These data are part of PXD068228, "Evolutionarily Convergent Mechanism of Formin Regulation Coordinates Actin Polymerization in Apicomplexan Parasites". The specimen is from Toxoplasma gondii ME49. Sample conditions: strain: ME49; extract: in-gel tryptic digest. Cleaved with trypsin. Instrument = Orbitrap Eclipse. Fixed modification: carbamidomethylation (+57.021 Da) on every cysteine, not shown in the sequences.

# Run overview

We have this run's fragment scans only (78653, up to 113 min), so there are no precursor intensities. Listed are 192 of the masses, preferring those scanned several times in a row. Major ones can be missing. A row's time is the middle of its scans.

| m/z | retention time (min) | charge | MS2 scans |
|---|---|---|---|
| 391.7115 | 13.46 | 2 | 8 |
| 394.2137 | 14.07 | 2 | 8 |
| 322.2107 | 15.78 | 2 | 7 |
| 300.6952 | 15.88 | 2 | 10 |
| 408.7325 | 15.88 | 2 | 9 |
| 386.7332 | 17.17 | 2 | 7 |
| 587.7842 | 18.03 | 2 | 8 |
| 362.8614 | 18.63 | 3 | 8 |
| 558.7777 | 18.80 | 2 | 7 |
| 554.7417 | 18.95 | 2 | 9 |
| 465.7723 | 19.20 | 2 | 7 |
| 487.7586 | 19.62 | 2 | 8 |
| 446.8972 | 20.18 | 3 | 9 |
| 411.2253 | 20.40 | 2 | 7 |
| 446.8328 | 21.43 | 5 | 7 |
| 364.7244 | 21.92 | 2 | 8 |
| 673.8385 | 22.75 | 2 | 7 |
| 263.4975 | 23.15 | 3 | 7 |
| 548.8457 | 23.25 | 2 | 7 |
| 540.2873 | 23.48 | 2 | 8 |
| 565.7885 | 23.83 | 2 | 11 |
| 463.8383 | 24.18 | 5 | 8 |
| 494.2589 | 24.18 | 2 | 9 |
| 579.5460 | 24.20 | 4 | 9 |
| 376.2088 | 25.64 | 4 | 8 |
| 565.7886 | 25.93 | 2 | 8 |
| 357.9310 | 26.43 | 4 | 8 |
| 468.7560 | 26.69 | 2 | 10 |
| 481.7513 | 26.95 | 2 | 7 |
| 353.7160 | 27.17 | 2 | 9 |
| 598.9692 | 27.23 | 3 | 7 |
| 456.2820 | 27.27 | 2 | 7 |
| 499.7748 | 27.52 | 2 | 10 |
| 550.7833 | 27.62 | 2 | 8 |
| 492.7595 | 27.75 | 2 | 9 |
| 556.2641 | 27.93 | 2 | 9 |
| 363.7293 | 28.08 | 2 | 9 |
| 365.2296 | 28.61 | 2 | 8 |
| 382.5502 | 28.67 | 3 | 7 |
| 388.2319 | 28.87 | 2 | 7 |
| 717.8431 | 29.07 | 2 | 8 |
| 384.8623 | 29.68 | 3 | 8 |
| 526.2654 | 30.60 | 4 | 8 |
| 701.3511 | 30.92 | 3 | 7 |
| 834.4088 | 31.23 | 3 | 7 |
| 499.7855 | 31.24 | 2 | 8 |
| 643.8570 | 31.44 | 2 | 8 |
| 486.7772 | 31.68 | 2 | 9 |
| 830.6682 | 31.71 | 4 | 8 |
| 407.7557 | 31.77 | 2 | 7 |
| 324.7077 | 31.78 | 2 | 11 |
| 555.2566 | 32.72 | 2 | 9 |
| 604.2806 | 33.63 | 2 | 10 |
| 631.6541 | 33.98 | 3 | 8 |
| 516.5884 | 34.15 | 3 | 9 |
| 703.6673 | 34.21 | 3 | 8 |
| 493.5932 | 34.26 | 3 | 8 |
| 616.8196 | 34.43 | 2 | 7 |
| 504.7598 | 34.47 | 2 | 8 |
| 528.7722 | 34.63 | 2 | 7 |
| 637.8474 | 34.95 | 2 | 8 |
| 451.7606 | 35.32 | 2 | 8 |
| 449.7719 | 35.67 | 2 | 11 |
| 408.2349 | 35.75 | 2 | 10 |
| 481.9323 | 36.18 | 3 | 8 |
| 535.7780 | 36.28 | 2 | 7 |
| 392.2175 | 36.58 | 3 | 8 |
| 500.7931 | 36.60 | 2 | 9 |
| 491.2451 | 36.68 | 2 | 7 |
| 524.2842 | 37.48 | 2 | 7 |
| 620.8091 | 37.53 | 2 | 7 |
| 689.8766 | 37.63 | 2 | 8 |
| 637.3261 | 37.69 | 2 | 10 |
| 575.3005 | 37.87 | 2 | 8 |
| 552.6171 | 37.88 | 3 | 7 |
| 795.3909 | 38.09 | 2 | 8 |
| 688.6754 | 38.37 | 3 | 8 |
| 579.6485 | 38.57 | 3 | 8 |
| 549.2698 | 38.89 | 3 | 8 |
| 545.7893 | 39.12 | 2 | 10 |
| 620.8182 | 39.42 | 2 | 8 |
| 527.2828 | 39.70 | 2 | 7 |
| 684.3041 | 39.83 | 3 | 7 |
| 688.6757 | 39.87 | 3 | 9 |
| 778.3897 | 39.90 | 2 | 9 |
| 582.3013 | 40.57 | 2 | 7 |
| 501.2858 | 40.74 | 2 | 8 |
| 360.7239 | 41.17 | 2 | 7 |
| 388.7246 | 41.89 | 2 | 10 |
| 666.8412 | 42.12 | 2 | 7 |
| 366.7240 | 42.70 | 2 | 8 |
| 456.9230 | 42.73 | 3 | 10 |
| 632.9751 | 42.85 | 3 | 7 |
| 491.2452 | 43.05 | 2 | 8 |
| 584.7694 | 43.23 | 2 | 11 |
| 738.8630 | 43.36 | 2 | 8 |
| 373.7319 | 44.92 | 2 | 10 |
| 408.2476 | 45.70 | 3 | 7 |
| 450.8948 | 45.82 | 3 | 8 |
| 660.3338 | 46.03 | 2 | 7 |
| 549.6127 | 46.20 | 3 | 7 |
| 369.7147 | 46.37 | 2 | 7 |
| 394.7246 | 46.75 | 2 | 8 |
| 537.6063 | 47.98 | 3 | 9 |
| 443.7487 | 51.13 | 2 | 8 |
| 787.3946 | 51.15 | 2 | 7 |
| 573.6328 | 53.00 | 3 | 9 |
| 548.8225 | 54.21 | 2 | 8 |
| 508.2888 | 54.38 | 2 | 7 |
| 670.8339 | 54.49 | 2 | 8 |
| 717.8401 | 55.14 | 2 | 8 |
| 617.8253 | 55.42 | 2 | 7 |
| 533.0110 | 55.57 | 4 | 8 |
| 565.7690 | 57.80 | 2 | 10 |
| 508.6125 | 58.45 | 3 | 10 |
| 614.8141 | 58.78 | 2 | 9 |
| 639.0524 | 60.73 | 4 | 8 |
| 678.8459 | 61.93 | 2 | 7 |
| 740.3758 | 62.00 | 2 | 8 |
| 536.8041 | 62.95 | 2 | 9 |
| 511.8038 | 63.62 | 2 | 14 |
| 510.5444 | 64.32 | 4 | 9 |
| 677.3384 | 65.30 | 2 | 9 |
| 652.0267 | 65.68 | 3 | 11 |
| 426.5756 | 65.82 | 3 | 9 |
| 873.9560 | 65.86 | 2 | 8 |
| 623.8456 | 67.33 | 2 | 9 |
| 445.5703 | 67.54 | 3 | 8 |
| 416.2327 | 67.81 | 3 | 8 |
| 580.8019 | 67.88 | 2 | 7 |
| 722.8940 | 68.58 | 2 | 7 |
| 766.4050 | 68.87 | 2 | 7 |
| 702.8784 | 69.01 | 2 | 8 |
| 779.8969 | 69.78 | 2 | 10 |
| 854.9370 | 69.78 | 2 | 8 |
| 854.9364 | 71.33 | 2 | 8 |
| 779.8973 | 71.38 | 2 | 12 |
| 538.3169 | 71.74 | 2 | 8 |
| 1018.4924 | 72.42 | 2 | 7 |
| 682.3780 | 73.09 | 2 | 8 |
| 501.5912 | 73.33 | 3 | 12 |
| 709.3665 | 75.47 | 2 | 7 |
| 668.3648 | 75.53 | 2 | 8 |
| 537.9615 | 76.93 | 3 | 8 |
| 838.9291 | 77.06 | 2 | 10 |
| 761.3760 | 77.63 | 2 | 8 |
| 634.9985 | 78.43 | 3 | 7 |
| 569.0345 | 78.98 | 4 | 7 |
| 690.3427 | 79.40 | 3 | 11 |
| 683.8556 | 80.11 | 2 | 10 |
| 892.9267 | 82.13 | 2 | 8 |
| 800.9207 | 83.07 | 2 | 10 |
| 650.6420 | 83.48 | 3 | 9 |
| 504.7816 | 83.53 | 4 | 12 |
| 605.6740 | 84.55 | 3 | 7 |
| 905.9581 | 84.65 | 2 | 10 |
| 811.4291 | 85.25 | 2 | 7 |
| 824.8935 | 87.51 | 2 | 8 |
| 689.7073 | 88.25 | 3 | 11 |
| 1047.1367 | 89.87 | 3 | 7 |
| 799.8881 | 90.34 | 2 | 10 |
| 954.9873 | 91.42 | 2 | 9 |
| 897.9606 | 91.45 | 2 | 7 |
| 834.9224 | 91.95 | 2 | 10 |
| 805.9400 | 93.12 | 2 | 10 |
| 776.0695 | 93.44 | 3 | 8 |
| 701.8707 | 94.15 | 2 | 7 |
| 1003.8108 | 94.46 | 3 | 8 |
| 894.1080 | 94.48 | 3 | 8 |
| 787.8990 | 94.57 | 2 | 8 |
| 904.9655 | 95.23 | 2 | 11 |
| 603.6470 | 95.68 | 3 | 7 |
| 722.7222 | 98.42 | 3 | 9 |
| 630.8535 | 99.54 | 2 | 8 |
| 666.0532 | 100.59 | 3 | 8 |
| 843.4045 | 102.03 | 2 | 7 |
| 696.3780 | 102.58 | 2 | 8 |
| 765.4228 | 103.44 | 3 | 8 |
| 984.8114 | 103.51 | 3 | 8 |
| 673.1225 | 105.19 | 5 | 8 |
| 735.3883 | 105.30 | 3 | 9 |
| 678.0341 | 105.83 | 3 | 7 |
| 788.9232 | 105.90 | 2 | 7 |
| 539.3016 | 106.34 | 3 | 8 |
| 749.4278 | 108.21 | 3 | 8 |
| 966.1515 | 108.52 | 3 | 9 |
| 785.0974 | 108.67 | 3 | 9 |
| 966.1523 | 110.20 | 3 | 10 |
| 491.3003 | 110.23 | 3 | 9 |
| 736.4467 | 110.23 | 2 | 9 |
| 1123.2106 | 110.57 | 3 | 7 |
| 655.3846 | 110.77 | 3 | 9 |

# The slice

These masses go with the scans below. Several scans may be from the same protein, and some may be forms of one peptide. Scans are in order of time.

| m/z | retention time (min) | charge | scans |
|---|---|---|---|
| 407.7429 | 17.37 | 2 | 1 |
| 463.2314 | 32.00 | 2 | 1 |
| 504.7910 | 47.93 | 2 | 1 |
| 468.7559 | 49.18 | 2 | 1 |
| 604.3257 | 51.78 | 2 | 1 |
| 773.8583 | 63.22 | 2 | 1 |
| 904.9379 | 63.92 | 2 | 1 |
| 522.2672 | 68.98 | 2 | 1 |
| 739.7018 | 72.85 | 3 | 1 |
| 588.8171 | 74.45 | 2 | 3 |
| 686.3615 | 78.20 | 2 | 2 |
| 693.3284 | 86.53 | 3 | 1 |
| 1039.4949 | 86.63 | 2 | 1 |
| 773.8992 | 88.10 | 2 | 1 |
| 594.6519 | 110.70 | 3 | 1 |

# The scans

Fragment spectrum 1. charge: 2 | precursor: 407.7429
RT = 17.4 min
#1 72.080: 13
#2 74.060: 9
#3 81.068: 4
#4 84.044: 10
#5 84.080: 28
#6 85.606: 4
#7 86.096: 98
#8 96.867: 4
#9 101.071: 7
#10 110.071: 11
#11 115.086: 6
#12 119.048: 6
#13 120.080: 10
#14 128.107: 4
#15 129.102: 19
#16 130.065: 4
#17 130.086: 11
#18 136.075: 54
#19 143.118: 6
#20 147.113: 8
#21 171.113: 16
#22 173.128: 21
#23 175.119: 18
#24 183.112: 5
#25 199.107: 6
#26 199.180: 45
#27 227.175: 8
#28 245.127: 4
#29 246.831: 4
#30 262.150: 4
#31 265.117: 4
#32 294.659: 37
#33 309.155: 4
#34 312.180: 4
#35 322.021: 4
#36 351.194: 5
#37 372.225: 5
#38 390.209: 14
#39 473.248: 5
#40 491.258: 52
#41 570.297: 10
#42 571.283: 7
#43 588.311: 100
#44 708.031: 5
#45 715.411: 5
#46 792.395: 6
Matched peaks:
74.060 imm(T)
84.044 imm(Q-NH3)
86.096 imm(L/I)
101.071 imm(Q)
171.113 PT-CO internal
175.119 y1
199.107 PT internal
199.180 a2
227.175 b2
245.127 y2-NH3
262.150 y2
294.659 y5++
390.209 y3
473.248 y4-H2O
491.258 y4
570.297 y5-H2O
571.283 y5-NH3
588.311 y5
Candidate: LLPTQSR 99%
From: Uncharacterized protein (TGME49_266435, S8G7E2)

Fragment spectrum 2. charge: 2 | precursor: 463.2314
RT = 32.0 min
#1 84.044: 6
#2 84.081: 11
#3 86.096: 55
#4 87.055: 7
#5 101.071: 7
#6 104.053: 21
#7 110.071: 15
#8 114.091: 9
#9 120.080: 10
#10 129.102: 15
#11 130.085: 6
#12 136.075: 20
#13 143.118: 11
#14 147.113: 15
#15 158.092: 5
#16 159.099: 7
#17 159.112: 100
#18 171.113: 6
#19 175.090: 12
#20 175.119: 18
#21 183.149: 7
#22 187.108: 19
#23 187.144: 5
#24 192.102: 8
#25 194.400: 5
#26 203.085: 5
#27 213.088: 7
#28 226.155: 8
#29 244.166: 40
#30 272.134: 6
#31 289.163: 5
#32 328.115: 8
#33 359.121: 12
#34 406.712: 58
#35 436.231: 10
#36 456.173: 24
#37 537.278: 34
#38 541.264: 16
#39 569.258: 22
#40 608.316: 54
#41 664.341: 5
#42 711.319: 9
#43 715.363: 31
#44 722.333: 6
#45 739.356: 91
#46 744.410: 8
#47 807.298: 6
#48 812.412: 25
Matched peaks:
87.055 imm(N)
104.053 imm(M)
120.080 imm(F)
158.092 y1-NH3
159.112 a2
175.090 MA-CO internal
175.119 y1
187.108 b2
203.085 MA internal
272.134 y2-NH3
289.163 y2
436.231 y3
537.278 y4
608.316 y5
722.333 y6-NH3
739.356 y6
Candidate: SVMATFNR 99%
From: Uncharacterized protein (TGME49_266435, S8G7E2)

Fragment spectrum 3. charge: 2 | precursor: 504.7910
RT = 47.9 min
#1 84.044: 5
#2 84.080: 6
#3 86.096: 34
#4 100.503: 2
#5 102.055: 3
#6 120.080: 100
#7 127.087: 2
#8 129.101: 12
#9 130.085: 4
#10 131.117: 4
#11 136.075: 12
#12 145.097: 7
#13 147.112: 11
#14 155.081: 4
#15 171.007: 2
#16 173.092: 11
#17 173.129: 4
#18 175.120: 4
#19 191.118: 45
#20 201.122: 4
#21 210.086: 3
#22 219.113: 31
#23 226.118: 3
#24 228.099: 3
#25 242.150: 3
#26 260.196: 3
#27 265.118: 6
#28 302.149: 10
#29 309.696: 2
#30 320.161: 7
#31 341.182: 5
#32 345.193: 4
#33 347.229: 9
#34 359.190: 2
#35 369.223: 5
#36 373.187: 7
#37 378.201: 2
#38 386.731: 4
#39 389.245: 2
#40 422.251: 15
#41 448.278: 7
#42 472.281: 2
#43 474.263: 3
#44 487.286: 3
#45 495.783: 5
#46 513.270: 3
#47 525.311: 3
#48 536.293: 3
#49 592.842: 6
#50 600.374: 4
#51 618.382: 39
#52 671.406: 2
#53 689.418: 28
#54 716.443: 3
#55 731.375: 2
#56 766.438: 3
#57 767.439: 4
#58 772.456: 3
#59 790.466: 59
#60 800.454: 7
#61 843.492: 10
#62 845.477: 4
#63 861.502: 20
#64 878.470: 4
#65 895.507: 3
Matched peaks:
84.080 imm(K-NH3)
86.096 imm(L/I)
120.080 imm(F)
129.101 y1-H2O
130.085 y1-NH3
145.097 AT-CO internal
147.112 y1
155.081 AT-H2O internal
173.092 AT internal
173.129 SL-CO internal
191.118 a2
201.122 SL internal
219.113 b2
242.150 AIG internal
260.196 y2
302.149 b3-H2O
309.696 y6++
320.161 b3
347.229 y3
359.190 IGTS internal
373.187 b4-H2O
386.731 y8-H2O++
422.251 y9-H2O++
448.278 y4
487.286 y5-H2O
495.783 prec-H2O++
600.374 y6-H2O
618.382 y6
671.406 y7-H2O
689.418 y7
731.375 b8-H2O
772.456 y8-H2O
790.466 y8
843.492 y9-H2O
861.502 y9
Candidate: FATAIGTSLK 99%
From: Uncharacterized protein (TGME49_266435, S8G7E2)

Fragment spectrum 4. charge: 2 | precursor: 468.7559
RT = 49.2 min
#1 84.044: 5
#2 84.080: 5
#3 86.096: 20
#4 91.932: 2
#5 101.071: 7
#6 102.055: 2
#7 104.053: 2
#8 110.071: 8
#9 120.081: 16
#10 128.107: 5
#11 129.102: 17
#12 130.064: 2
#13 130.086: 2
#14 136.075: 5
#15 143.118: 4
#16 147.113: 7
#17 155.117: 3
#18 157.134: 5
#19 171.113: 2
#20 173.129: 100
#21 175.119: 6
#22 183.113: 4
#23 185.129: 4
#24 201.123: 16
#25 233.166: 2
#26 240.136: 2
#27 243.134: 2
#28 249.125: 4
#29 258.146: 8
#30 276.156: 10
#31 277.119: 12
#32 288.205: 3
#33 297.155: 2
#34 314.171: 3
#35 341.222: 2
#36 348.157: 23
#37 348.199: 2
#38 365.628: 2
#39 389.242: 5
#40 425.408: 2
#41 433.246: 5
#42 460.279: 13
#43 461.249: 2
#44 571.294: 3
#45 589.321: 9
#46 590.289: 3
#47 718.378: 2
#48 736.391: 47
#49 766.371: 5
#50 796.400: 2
Matched peaks:
84.044 imm(E-H2O)
84.080 imm(K-NH3)
86.096 imm(L/I)
102.055 imm(E)
120.081 imm(F)
129.102 y1-H2O
130.086 y1-NH3
147.113 y1
157.134 AL-CO internal
173.129 a2
183.113 b2-H2O
185.129 AL internal
201.123 b2
243.134 LE internal
249.125 FE-CO internal
258.146 y2-H2O
276.156 y2
277.119 FE internal
314.171 EAL internal
348.157 FEA internal
348.199 b3
389.242 y3
460.279 y4
589.321 y5
718.378 y6-H2O
736.391 y6
Candidate: TVFEALEK 99%
From: Uncharacterized protein (TGME49_266435, S8G7E2)

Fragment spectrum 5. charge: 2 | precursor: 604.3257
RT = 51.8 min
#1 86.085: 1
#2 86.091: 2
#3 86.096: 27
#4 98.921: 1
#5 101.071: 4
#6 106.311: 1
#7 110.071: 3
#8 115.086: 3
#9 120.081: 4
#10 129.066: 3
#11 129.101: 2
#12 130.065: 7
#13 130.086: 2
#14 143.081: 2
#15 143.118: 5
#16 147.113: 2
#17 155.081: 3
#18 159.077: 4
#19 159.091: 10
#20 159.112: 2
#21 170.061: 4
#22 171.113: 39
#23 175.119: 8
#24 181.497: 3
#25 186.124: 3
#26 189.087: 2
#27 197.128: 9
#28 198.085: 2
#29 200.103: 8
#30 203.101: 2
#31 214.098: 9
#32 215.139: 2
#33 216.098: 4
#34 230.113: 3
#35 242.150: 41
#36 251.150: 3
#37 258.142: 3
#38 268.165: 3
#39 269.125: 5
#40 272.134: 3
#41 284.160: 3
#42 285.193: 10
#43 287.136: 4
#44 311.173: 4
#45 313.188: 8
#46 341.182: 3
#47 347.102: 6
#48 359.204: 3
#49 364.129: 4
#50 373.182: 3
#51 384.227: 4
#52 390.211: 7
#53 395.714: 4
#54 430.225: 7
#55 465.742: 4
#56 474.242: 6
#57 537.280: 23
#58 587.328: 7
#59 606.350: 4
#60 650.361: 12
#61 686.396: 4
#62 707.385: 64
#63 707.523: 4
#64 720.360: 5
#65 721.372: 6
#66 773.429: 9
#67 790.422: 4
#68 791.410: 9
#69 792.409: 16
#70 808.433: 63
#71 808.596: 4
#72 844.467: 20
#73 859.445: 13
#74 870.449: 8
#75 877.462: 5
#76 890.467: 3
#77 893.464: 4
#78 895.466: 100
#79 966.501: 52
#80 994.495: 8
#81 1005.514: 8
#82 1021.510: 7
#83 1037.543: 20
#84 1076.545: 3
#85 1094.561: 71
Matched peaks:
86.096 imm(L/I)
101.071 GA-CO internal
115.086 AA-CO internal
120.081 imm(F)
129.066 GA internal
143.081 AA internal
143.118 a2
159.077 AS internal
171.113 b2
175.119 y1
189.087 ST internal
200.103 GAA internal
216.098 NT internal
230.113 AAS internal
242.150 b3
285.193 a4
287.136 GAAS internal
313.188 b4
373.182 y3-NH3
390.211 y3
395.714 y7-H2O++
537.280 y4
650.361 y5
707.385 y6
790.422 y7-H2O
791.410 y7-NH3
808.433 y7
877.462 y8-H2O
895.466 y8
966.501 y9
1037.543 y10
1076.545 y11-H2O
1094.561 y11
Candidate: IGAASTGLFNTR 99%
From: Uncharacterized protein (TGME49_266435, S8G7E2)

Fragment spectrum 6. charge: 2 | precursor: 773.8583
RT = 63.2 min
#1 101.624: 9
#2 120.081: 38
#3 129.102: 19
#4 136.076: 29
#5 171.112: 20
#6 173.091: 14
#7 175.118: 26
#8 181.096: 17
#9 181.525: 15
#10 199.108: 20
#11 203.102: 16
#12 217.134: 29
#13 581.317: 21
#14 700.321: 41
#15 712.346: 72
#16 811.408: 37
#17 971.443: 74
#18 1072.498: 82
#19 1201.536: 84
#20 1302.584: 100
Matched peaks:
120.081 imm(F)
136.076 imm(Y)
171.112 PT-CO internal
175.118 y1
181.096 PT-H2O internal
199.108 PT internal
217.134 a2
700.321 y12++
712.346 y6
811.408 y7
971.443 y8
1072.498 y9
1201.536 y10
1302.584 y11
Candidate: FPTETCVMYGSVR 99%
From: Uncharacterized protein (TGME49_266435, S8G7E2)

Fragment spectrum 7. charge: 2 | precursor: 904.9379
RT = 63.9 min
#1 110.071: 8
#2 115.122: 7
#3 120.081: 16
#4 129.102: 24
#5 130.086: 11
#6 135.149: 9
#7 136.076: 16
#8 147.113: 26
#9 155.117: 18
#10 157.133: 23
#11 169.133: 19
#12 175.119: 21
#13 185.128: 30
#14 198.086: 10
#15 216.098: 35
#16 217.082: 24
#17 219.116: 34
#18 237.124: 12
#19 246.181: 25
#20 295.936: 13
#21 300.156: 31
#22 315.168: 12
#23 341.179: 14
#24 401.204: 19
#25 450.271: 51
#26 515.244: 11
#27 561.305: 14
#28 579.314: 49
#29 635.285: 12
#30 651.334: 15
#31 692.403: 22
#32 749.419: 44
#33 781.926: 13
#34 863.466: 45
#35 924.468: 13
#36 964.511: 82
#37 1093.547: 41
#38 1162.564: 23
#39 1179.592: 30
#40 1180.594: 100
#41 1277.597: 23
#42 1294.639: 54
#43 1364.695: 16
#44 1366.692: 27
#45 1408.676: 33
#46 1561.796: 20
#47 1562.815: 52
Matched peaks:
120.081 imm(F)
129.102 y1-H2O
130.086 y1-NH3
147.113 y1
157.133 a2
185.128 b2
198.086 TN-H2O internal
216.098 TN internal
217.082 DT internal
246.181 y2
300.156 b3
401.204 b4
450.271 y4
515.244 b5
561.305 y5-H2O
579.314 y5
692.403 y6
749.419 y7
863.466 y8
964.511 y9
1093.547 y10
1162.564 y11-H2O
1180.594 y11
1277.597 y12-NH3
1294.639 y12
1408.676 y13
Candidate: LADTNNSETNGLEGFVK 99%
From: Uncharacterized protein (TGME49_266435, S8G7E2)

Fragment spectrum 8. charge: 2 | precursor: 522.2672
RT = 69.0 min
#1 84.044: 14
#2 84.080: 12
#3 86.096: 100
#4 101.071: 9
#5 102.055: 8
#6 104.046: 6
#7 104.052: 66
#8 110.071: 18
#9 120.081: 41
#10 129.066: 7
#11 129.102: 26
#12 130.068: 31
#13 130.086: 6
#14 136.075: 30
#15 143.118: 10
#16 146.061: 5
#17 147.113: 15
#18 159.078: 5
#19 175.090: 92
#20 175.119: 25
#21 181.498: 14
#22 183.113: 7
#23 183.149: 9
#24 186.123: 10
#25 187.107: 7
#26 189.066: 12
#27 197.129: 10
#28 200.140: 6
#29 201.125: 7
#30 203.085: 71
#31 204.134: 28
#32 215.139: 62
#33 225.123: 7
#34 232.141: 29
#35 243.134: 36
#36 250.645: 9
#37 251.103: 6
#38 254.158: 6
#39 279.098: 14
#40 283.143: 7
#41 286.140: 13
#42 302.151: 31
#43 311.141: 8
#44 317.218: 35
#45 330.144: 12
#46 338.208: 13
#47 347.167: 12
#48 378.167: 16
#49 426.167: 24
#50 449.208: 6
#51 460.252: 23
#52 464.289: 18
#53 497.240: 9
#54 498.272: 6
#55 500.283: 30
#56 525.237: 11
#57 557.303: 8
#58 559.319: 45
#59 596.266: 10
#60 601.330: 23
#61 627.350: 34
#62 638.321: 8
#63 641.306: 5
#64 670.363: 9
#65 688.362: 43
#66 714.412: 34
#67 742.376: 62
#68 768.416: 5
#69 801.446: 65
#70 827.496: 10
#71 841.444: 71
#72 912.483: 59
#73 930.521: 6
Matched peaks:
84.080 imm(K-NH3)
86.096 imm(L/I)
104.052 imm(M)
120.081 imm(F)
129.102 y1-H2O
130.086 y1-NH3
136.075 imm(Y)
147.113 y1
175.090 a2
186.123 y2-H2O
187.107 y2-NH3
203.085 b2
204.134 y2
251.103 DY-CO internal
279.098 DY internal
283.143 YF-CO internal
286.140 AVD internal
302.151 b3
311.141 YF internal
317.218 y3
378.167 VDY internal
426.167 DYF internal
464.289 y4
525.237 VDYF internal
627.350 y5
742.376 y6
841.444 y7
912.483 y8
Candidate: MAVDYFIGK 99%
From: Uncharacterized protein (TGME49_266435, S8G7E2)

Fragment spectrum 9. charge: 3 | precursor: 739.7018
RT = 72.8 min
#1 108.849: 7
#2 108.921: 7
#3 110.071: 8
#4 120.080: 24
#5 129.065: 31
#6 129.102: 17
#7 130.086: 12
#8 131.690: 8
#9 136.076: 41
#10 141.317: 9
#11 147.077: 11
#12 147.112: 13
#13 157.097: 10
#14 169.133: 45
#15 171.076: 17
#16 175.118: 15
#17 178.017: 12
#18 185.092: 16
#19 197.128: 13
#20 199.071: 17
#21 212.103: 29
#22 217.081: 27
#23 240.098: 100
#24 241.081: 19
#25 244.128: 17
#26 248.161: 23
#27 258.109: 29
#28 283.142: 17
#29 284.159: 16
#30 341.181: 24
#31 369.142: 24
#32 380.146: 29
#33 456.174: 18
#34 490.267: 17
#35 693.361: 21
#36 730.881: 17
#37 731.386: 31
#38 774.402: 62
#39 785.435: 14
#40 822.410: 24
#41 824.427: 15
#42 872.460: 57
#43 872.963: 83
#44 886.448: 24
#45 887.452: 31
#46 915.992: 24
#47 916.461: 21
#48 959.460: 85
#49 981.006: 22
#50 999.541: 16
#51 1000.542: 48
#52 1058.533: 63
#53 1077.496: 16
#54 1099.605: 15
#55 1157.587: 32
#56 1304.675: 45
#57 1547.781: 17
Matched peaks:
110.071 imm(H)
120.080 imm(F)
129.102 y1-H2O
130.086 y1-NH3
147.112 y1
157.097 GV internal
169.133 PV-CO internal
185.092 SP internal
197.128 PV internal
199.071 ES-H2O internal
217.081 ES internal
240.098 b2-H2O
241.081 b2-NH3
244.128 VSG internal
248.161 y2
258.109 b2
284.159 SPV internal
341.181 PVSG internal
369.142 b3-H2O
456.174 b4-H2O
693.361 y6
730.881 y13++
774.402 y14++
822.410 y7
872.460 y16++
872.963 y16++ isotope
915.992 y17++
959.460 y8
1058.533 y9
1157.587 y10
1304.675 y11
1547.781 y14
Candidate: EQESPVSGVFVVHETCALTK 99%
From: Uncharacterized protein (TGME49_266435, S8G7E2)

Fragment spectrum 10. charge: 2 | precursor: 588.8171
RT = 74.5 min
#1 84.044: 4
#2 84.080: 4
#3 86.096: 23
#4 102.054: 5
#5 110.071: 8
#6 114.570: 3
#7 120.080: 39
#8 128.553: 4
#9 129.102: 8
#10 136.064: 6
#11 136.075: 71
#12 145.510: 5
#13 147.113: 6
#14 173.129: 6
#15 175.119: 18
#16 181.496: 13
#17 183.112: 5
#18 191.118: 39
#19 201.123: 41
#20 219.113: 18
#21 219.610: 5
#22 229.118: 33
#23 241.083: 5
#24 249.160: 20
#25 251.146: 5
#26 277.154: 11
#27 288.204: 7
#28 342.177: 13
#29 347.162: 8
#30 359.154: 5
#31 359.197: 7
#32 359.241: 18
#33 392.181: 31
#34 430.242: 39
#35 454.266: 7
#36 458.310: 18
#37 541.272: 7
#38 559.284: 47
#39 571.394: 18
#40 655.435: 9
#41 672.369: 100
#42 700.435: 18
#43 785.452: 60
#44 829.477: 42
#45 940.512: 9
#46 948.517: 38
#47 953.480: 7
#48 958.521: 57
Matched peaks:
84.044 imm(E-H2O)
86.096 imm(L/I)
102.054 imm(E)
136.075 imm(Y)
175.119 y1
201.123 a2
229.118 b2
249.160 LY-CO internal
277.154 LY internal
342.177 y3-NH3
392.181 b3
430.242 y4
541.272 y5-H2O
559.284 y5
672.369 y6
785.452 y7
948.517 y8
Candidate: DLYILEAPSR 99%
From: Uncharacterized protein (TGME49_266435, S8G7E2)
Apparently also in the isolation window: AFEEELVALR [z=2] - b2 219.113, y2 288.204, y3 359.241, y4 458.310, y5 571.394, y6 700.435, y7 829.477, y8 958.521

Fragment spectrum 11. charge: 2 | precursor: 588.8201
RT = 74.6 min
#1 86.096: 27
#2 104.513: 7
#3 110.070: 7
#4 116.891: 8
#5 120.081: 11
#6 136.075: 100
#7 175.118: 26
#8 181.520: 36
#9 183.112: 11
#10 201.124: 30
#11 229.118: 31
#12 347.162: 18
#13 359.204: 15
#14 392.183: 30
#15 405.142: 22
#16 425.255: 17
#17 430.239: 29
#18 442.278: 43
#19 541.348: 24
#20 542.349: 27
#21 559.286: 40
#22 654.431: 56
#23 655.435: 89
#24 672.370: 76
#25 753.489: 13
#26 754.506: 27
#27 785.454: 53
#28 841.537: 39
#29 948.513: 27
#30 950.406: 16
Same precursor as scan 10 and at about the same time. Recurring here: scan 10's b2, b3, y1, y4, y5, y6, y7 and y8.
Matched peaks:
86.096 imm(L/I)
136.075 imm(Y)
175.118 y1
201.124 a2
229.118 b2
359.204 y3
392.183 b3
430.239 y4
559.286 y5
672.370 y6
785.454 y7
948.513 y8
Candidate: DLYILEAPSR 90%
From: Uncharacterized protein (TGME49_266435, S8G7E2)

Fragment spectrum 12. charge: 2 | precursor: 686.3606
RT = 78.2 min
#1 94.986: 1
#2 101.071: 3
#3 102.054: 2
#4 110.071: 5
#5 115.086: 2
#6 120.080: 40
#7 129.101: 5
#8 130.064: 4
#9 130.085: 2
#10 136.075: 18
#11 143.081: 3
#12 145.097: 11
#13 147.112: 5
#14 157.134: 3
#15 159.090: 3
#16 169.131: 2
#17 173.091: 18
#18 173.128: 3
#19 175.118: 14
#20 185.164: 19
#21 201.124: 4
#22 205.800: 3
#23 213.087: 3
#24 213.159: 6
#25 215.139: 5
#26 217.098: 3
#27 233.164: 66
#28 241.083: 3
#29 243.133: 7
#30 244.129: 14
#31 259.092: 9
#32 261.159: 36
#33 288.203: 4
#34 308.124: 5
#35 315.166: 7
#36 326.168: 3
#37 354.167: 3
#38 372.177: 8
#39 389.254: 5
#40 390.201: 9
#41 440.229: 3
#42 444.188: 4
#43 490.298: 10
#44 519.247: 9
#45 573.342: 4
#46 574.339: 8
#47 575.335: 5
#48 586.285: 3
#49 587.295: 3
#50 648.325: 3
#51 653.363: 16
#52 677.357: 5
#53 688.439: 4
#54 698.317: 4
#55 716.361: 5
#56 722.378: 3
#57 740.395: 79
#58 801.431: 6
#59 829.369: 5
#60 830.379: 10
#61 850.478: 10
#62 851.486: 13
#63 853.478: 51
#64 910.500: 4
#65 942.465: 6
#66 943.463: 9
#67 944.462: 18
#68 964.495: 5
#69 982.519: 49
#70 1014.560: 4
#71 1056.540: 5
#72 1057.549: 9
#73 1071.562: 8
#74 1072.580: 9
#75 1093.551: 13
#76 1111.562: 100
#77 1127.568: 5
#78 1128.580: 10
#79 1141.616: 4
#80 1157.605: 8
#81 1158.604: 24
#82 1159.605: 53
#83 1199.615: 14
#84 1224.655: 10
Matched peaks:
102.054 imm(E)
120.080 imm(F)
136.075 imm(Y)
173.128 IS-CO internal
175.118 y1
201.124 IS internal
215.139 TL internal
233.164 a2
241.083 EE-H2O internal
243.133 LE internal
259.092 EE internal
261.159 b2
288.203 y2
354.167 LEE-H2O internal
372.177 LEE internal
389.254 y3
390.201 b3
490.298 y4
519.247 b4
653.363 y5
677.357 prec-H2O++
722.378 y6-H2O
740.395 y6
853.478 y7
982.519 y8
1093.551 y9-H2O
1111.562 y9
1224.655 y10
Candidate: FLEEISYTTLR 99%
From: Uncharacterized protein (TGME49_266435, S8G7E2)

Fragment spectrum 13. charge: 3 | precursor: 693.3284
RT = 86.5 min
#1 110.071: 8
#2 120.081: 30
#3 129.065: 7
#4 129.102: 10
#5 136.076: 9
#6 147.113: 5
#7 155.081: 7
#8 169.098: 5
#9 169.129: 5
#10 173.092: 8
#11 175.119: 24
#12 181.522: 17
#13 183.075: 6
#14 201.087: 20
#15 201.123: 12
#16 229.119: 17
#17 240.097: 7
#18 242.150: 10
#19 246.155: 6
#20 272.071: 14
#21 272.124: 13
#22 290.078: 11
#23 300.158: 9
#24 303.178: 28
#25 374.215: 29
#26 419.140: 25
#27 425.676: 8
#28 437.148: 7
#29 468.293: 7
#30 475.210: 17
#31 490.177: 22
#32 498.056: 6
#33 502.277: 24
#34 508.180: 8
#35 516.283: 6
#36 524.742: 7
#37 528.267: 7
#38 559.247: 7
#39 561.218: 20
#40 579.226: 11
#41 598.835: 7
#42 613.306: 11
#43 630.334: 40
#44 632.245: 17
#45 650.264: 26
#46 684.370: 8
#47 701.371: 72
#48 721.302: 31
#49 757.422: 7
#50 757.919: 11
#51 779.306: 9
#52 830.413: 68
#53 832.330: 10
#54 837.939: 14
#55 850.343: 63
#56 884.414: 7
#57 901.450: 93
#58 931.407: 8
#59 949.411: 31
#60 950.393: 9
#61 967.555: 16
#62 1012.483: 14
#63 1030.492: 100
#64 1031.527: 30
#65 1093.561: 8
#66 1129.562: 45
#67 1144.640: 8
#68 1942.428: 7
Matched peaks:
120.081 imm(F)
129.065 AG internal
173.092 AE-CO internal
175.119 y1
183.075 AE-H2O internal
201.087 AE internal
201.123 EV-CO internal
229.119 EV internal
246.155 y2
272.071 b2-H2O
272.124 AAE internal
290.078 b2
300.158 AEV internal
303.178 y3
374.215 y4
419.140 b3-H2O
437.148 b3
490.177 b4-H2O
502.277 y5
561.218 b5-H2O
579.226 b5
613.306 y6-NH3
630.334 y6
632.245 b6-H2O
650.264 b6
701.371 y7
721.302 b7
830.413 y8
832.330 b8-H2O
850.343 b8
901.450 y9
931.407 b9-H2O
949.411 b9
1012.483 y10-H2O
1030.492 y10
1129.562 y11
Candidate: ECFAAAAEVVEAEAQQAGAR 99%
From: Uncharacterized protein (TGME49_266435, S8G7E2)

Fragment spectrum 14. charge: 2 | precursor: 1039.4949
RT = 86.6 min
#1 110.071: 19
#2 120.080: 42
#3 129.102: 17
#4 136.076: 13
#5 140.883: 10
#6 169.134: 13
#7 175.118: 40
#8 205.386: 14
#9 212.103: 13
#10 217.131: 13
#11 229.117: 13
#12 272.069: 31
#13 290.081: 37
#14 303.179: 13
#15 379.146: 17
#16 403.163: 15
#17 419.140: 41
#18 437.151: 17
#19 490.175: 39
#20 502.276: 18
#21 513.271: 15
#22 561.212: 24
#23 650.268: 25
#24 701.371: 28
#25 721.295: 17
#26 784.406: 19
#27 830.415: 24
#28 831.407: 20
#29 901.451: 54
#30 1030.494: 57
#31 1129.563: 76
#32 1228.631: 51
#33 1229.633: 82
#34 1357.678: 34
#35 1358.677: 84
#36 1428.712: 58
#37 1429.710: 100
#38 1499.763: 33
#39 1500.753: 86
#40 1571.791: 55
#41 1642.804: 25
The same neutral mass as scan 13, at another charge and at about the same time. Recurring here: that scan's y1, y3, y5, y7, y8, y9, y10 and y11.
Matched peaks:
120.080 imm(F)
175.118 y1
229.117 EV internal
272.069 b2-H2O
290.081 b2
303.179 y3
379.146 CFA internal
419.140 b3-H2O
437.151 b3
490.175 b4-H2O
502.276 y5
561.212 b5-H2O
650.268 b6
701.371 y7
721.295 b7
830.415 y8
901.451 y9
1030.494 y10
1129.563 y11
1228.631 y12
1357.678 y13
1428.712 y14
1429.710 y14 isotope
1499.763 y15
Candidate: ECFAAAAEVVEAEAQQAGAR 90%
From: Uncharacterized protein (TGME49_266435, S8G7E2)

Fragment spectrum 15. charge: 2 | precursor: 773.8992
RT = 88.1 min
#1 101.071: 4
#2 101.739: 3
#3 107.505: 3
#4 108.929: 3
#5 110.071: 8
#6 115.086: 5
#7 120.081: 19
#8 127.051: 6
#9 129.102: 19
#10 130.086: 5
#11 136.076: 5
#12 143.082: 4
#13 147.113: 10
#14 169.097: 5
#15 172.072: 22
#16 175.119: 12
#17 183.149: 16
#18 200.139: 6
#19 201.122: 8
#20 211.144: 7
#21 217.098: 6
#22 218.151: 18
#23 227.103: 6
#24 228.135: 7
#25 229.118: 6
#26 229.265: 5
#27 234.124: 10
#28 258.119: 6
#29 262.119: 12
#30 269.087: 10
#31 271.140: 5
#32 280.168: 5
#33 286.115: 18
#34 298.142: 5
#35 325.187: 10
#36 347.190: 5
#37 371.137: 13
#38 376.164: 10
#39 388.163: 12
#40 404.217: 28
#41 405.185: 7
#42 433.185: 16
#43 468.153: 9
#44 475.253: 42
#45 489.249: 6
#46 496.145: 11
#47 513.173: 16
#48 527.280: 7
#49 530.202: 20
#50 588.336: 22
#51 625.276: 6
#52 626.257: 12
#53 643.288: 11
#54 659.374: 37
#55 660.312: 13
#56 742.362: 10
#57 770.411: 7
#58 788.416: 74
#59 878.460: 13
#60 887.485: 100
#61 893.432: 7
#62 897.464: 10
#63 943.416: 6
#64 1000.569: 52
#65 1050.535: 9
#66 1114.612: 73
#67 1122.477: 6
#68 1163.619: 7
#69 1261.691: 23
Matched peaks:
120.081 imm(F)
129.102 y1-H2O
130.086 y1-NH3
147.113 y1
172.072 b2
200.139 y2-H2O
201.122 y2-NH3
218.151 y2
228.135 NL internal
229.118 VE internal
234.124 NF-CO internal
258.119 a3
262.119 NF internal
269.087 b3-NH3
286.115 b3
347.190 y3
376.164 NNF internal
404.217 y4
433.185 b4
475.253 y5
489.249 NFNL internal
530.202 b5-NH3
588.336 y6
643.288 b6-NH3
659.374 y7
660.312 b6
770.411 y8-H2O
788.416 y8
887.485 y9
1000.569 y10
1114.612 y11
1261.691 y12
Candidate: GNNFNLVEAIAGEAK 99%
From: Uncharacterized protein (TGME49_266435, S8G7E2)

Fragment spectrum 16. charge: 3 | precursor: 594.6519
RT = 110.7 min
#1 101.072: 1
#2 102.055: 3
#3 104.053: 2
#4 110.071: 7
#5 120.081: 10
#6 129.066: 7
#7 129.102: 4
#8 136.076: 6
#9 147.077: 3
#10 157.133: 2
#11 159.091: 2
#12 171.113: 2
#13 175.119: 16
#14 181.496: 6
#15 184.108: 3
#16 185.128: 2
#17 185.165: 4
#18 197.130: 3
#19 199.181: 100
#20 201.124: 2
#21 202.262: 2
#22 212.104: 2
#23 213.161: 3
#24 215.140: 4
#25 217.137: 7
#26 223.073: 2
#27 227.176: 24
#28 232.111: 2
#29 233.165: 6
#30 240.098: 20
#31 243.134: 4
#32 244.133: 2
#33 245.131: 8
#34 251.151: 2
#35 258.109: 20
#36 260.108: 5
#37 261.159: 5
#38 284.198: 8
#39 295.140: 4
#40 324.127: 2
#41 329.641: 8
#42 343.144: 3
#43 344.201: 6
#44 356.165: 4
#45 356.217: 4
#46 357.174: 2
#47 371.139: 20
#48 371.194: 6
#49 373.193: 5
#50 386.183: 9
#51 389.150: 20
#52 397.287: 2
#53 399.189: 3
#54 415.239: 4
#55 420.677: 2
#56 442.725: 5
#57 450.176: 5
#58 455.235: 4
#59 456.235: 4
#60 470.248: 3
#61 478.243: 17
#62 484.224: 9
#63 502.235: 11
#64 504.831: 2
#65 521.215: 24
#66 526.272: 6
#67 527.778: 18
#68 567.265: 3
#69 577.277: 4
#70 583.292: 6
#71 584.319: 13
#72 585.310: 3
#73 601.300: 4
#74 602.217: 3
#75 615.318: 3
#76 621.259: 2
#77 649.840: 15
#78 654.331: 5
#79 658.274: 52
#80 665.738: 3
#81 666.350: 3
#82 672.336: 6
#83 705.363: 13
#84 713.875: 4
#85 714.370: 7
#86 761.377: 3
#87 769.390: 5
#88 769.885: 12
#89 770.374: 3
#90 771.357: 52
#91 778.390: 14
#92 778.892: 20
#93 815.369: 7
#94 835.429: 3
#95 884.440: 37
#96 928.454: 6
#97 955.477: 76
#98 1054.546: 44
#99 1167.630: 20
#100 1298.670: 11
Matched peaks:
101.072 imm(Q)
102.055 imm(E)
104.053 imm(M)
110.071 imm(H)
157.133 AI-CO internal
171.113 VA internal
175.119 y1
185.128 AI internal
185.165 LV-CO internal
199.181 a2
213.161 LV internal
215.140 IE-CO internal
217.137 ML-CO internal
227.176 b2
232.111 QM-CO internal
240.098 EQ-H2O internal
243.134 IE internal
245.131 ML internal
251.151 LH internal
258.109 EQ internal
260.108 QM internal
284.198 LVA internal
329.641 y5++
344.201 MLV internal
356.217 b3
371.139 EQM-H2O internal
371.194 IEQ internal
373.193 QML internal
386.183 y6++
389.150 EQM internal
415.239 MLVA internal
442.725 y7++
450.176 y3
478.243 y8++
502.235 IEQM internal
521.215 y4
527.778 y9++
584.319 y10++
615.318 b5
649.840 y11++
658.274 y5
713.875 y12++
769.390 y13-H2O++
771.357 y6
778.390 y13++
778.892 y13++ isotope
884.440 y7
955.477 y8
1054.546 y9
1167.630 y10
1298.670 y11
Candidate: LIEQMLVAILHACDR 99%
From: Uncharacterized protein (TGME49_266435, S8G7E2)

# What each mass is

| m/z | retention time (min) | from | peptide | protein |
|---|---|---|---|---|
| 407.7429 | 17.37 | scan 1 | LLPTQSR | Uncharacterized protein (S8G7E2) |
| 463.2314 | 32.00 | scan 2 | SVMATFNR | Uncharacterized protein (S8G7E2) |
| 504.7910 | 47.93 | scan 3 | FATAIGTSLK | Uncharacterized protein (S8G7E2) |
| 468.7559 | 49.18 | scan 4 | TVFEALEK | Uncharacterized protein (S8G7E2) |
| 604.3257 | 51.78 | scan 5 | IGAASTGLFNTR | Uncharacterized protein (S8G7E2) |
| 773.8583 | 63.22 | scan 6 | FPTETCVMYGSVR | Uncharacterized protein (S8G7E2) |
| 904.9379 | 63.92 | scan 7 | LADTNNSETNGLEGFVK | Uncharacterized protein (S8G7E2) |
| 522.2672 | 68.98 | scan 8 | MAVDYFIGK | Uncharacterized protein (S8G7E2) |
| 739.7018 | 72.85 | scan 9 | EQESPVSGVFVVHETCALTK | Uncharacterized protein (S8G7E2) |
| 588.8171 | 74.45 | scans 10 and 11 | DLYILEAPSR | Uncharacterized protein (S8G7E2) |
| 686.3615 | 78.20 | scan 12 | FLEEISYTTLR | Uncharacterized protein (S8G7E2) |
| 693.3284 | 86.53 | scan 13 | ECFAAAAEVVEAEAQQAGAR | Uncharacterized protein (S8G7E2) |
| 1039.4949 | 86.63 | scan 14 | ECFAAAAEVVEAEAQQAGAR | Uncharacterized protein (S8G7E2) |
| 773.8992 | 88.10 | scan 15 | GNNFNLVEAIAGEAK | Uncharacterized protein (S8G7E2) |
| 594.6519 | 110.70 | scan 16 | LIEQMLVAILHACDR | Uncharacterized protein (S8G7E2) |

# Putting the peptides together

- Scans 1, 2, 3, 4, 5, 6, 7, 8, 9, 10, 11, 12, 13, 14, 15 and 16: 14 peptides of Uncharacterized protein (TGME49_266435, S8G7E2). These scans cover residues 1172-1191, 1219-1226, 1284-1293, 1303-1314, 1335-1349, 1372-1382, 1387-1393, 1405-1424, 1471-1487, 1608-1617, 1622-1634, 1638-1654 and 1664-1678 of its 4519 residues.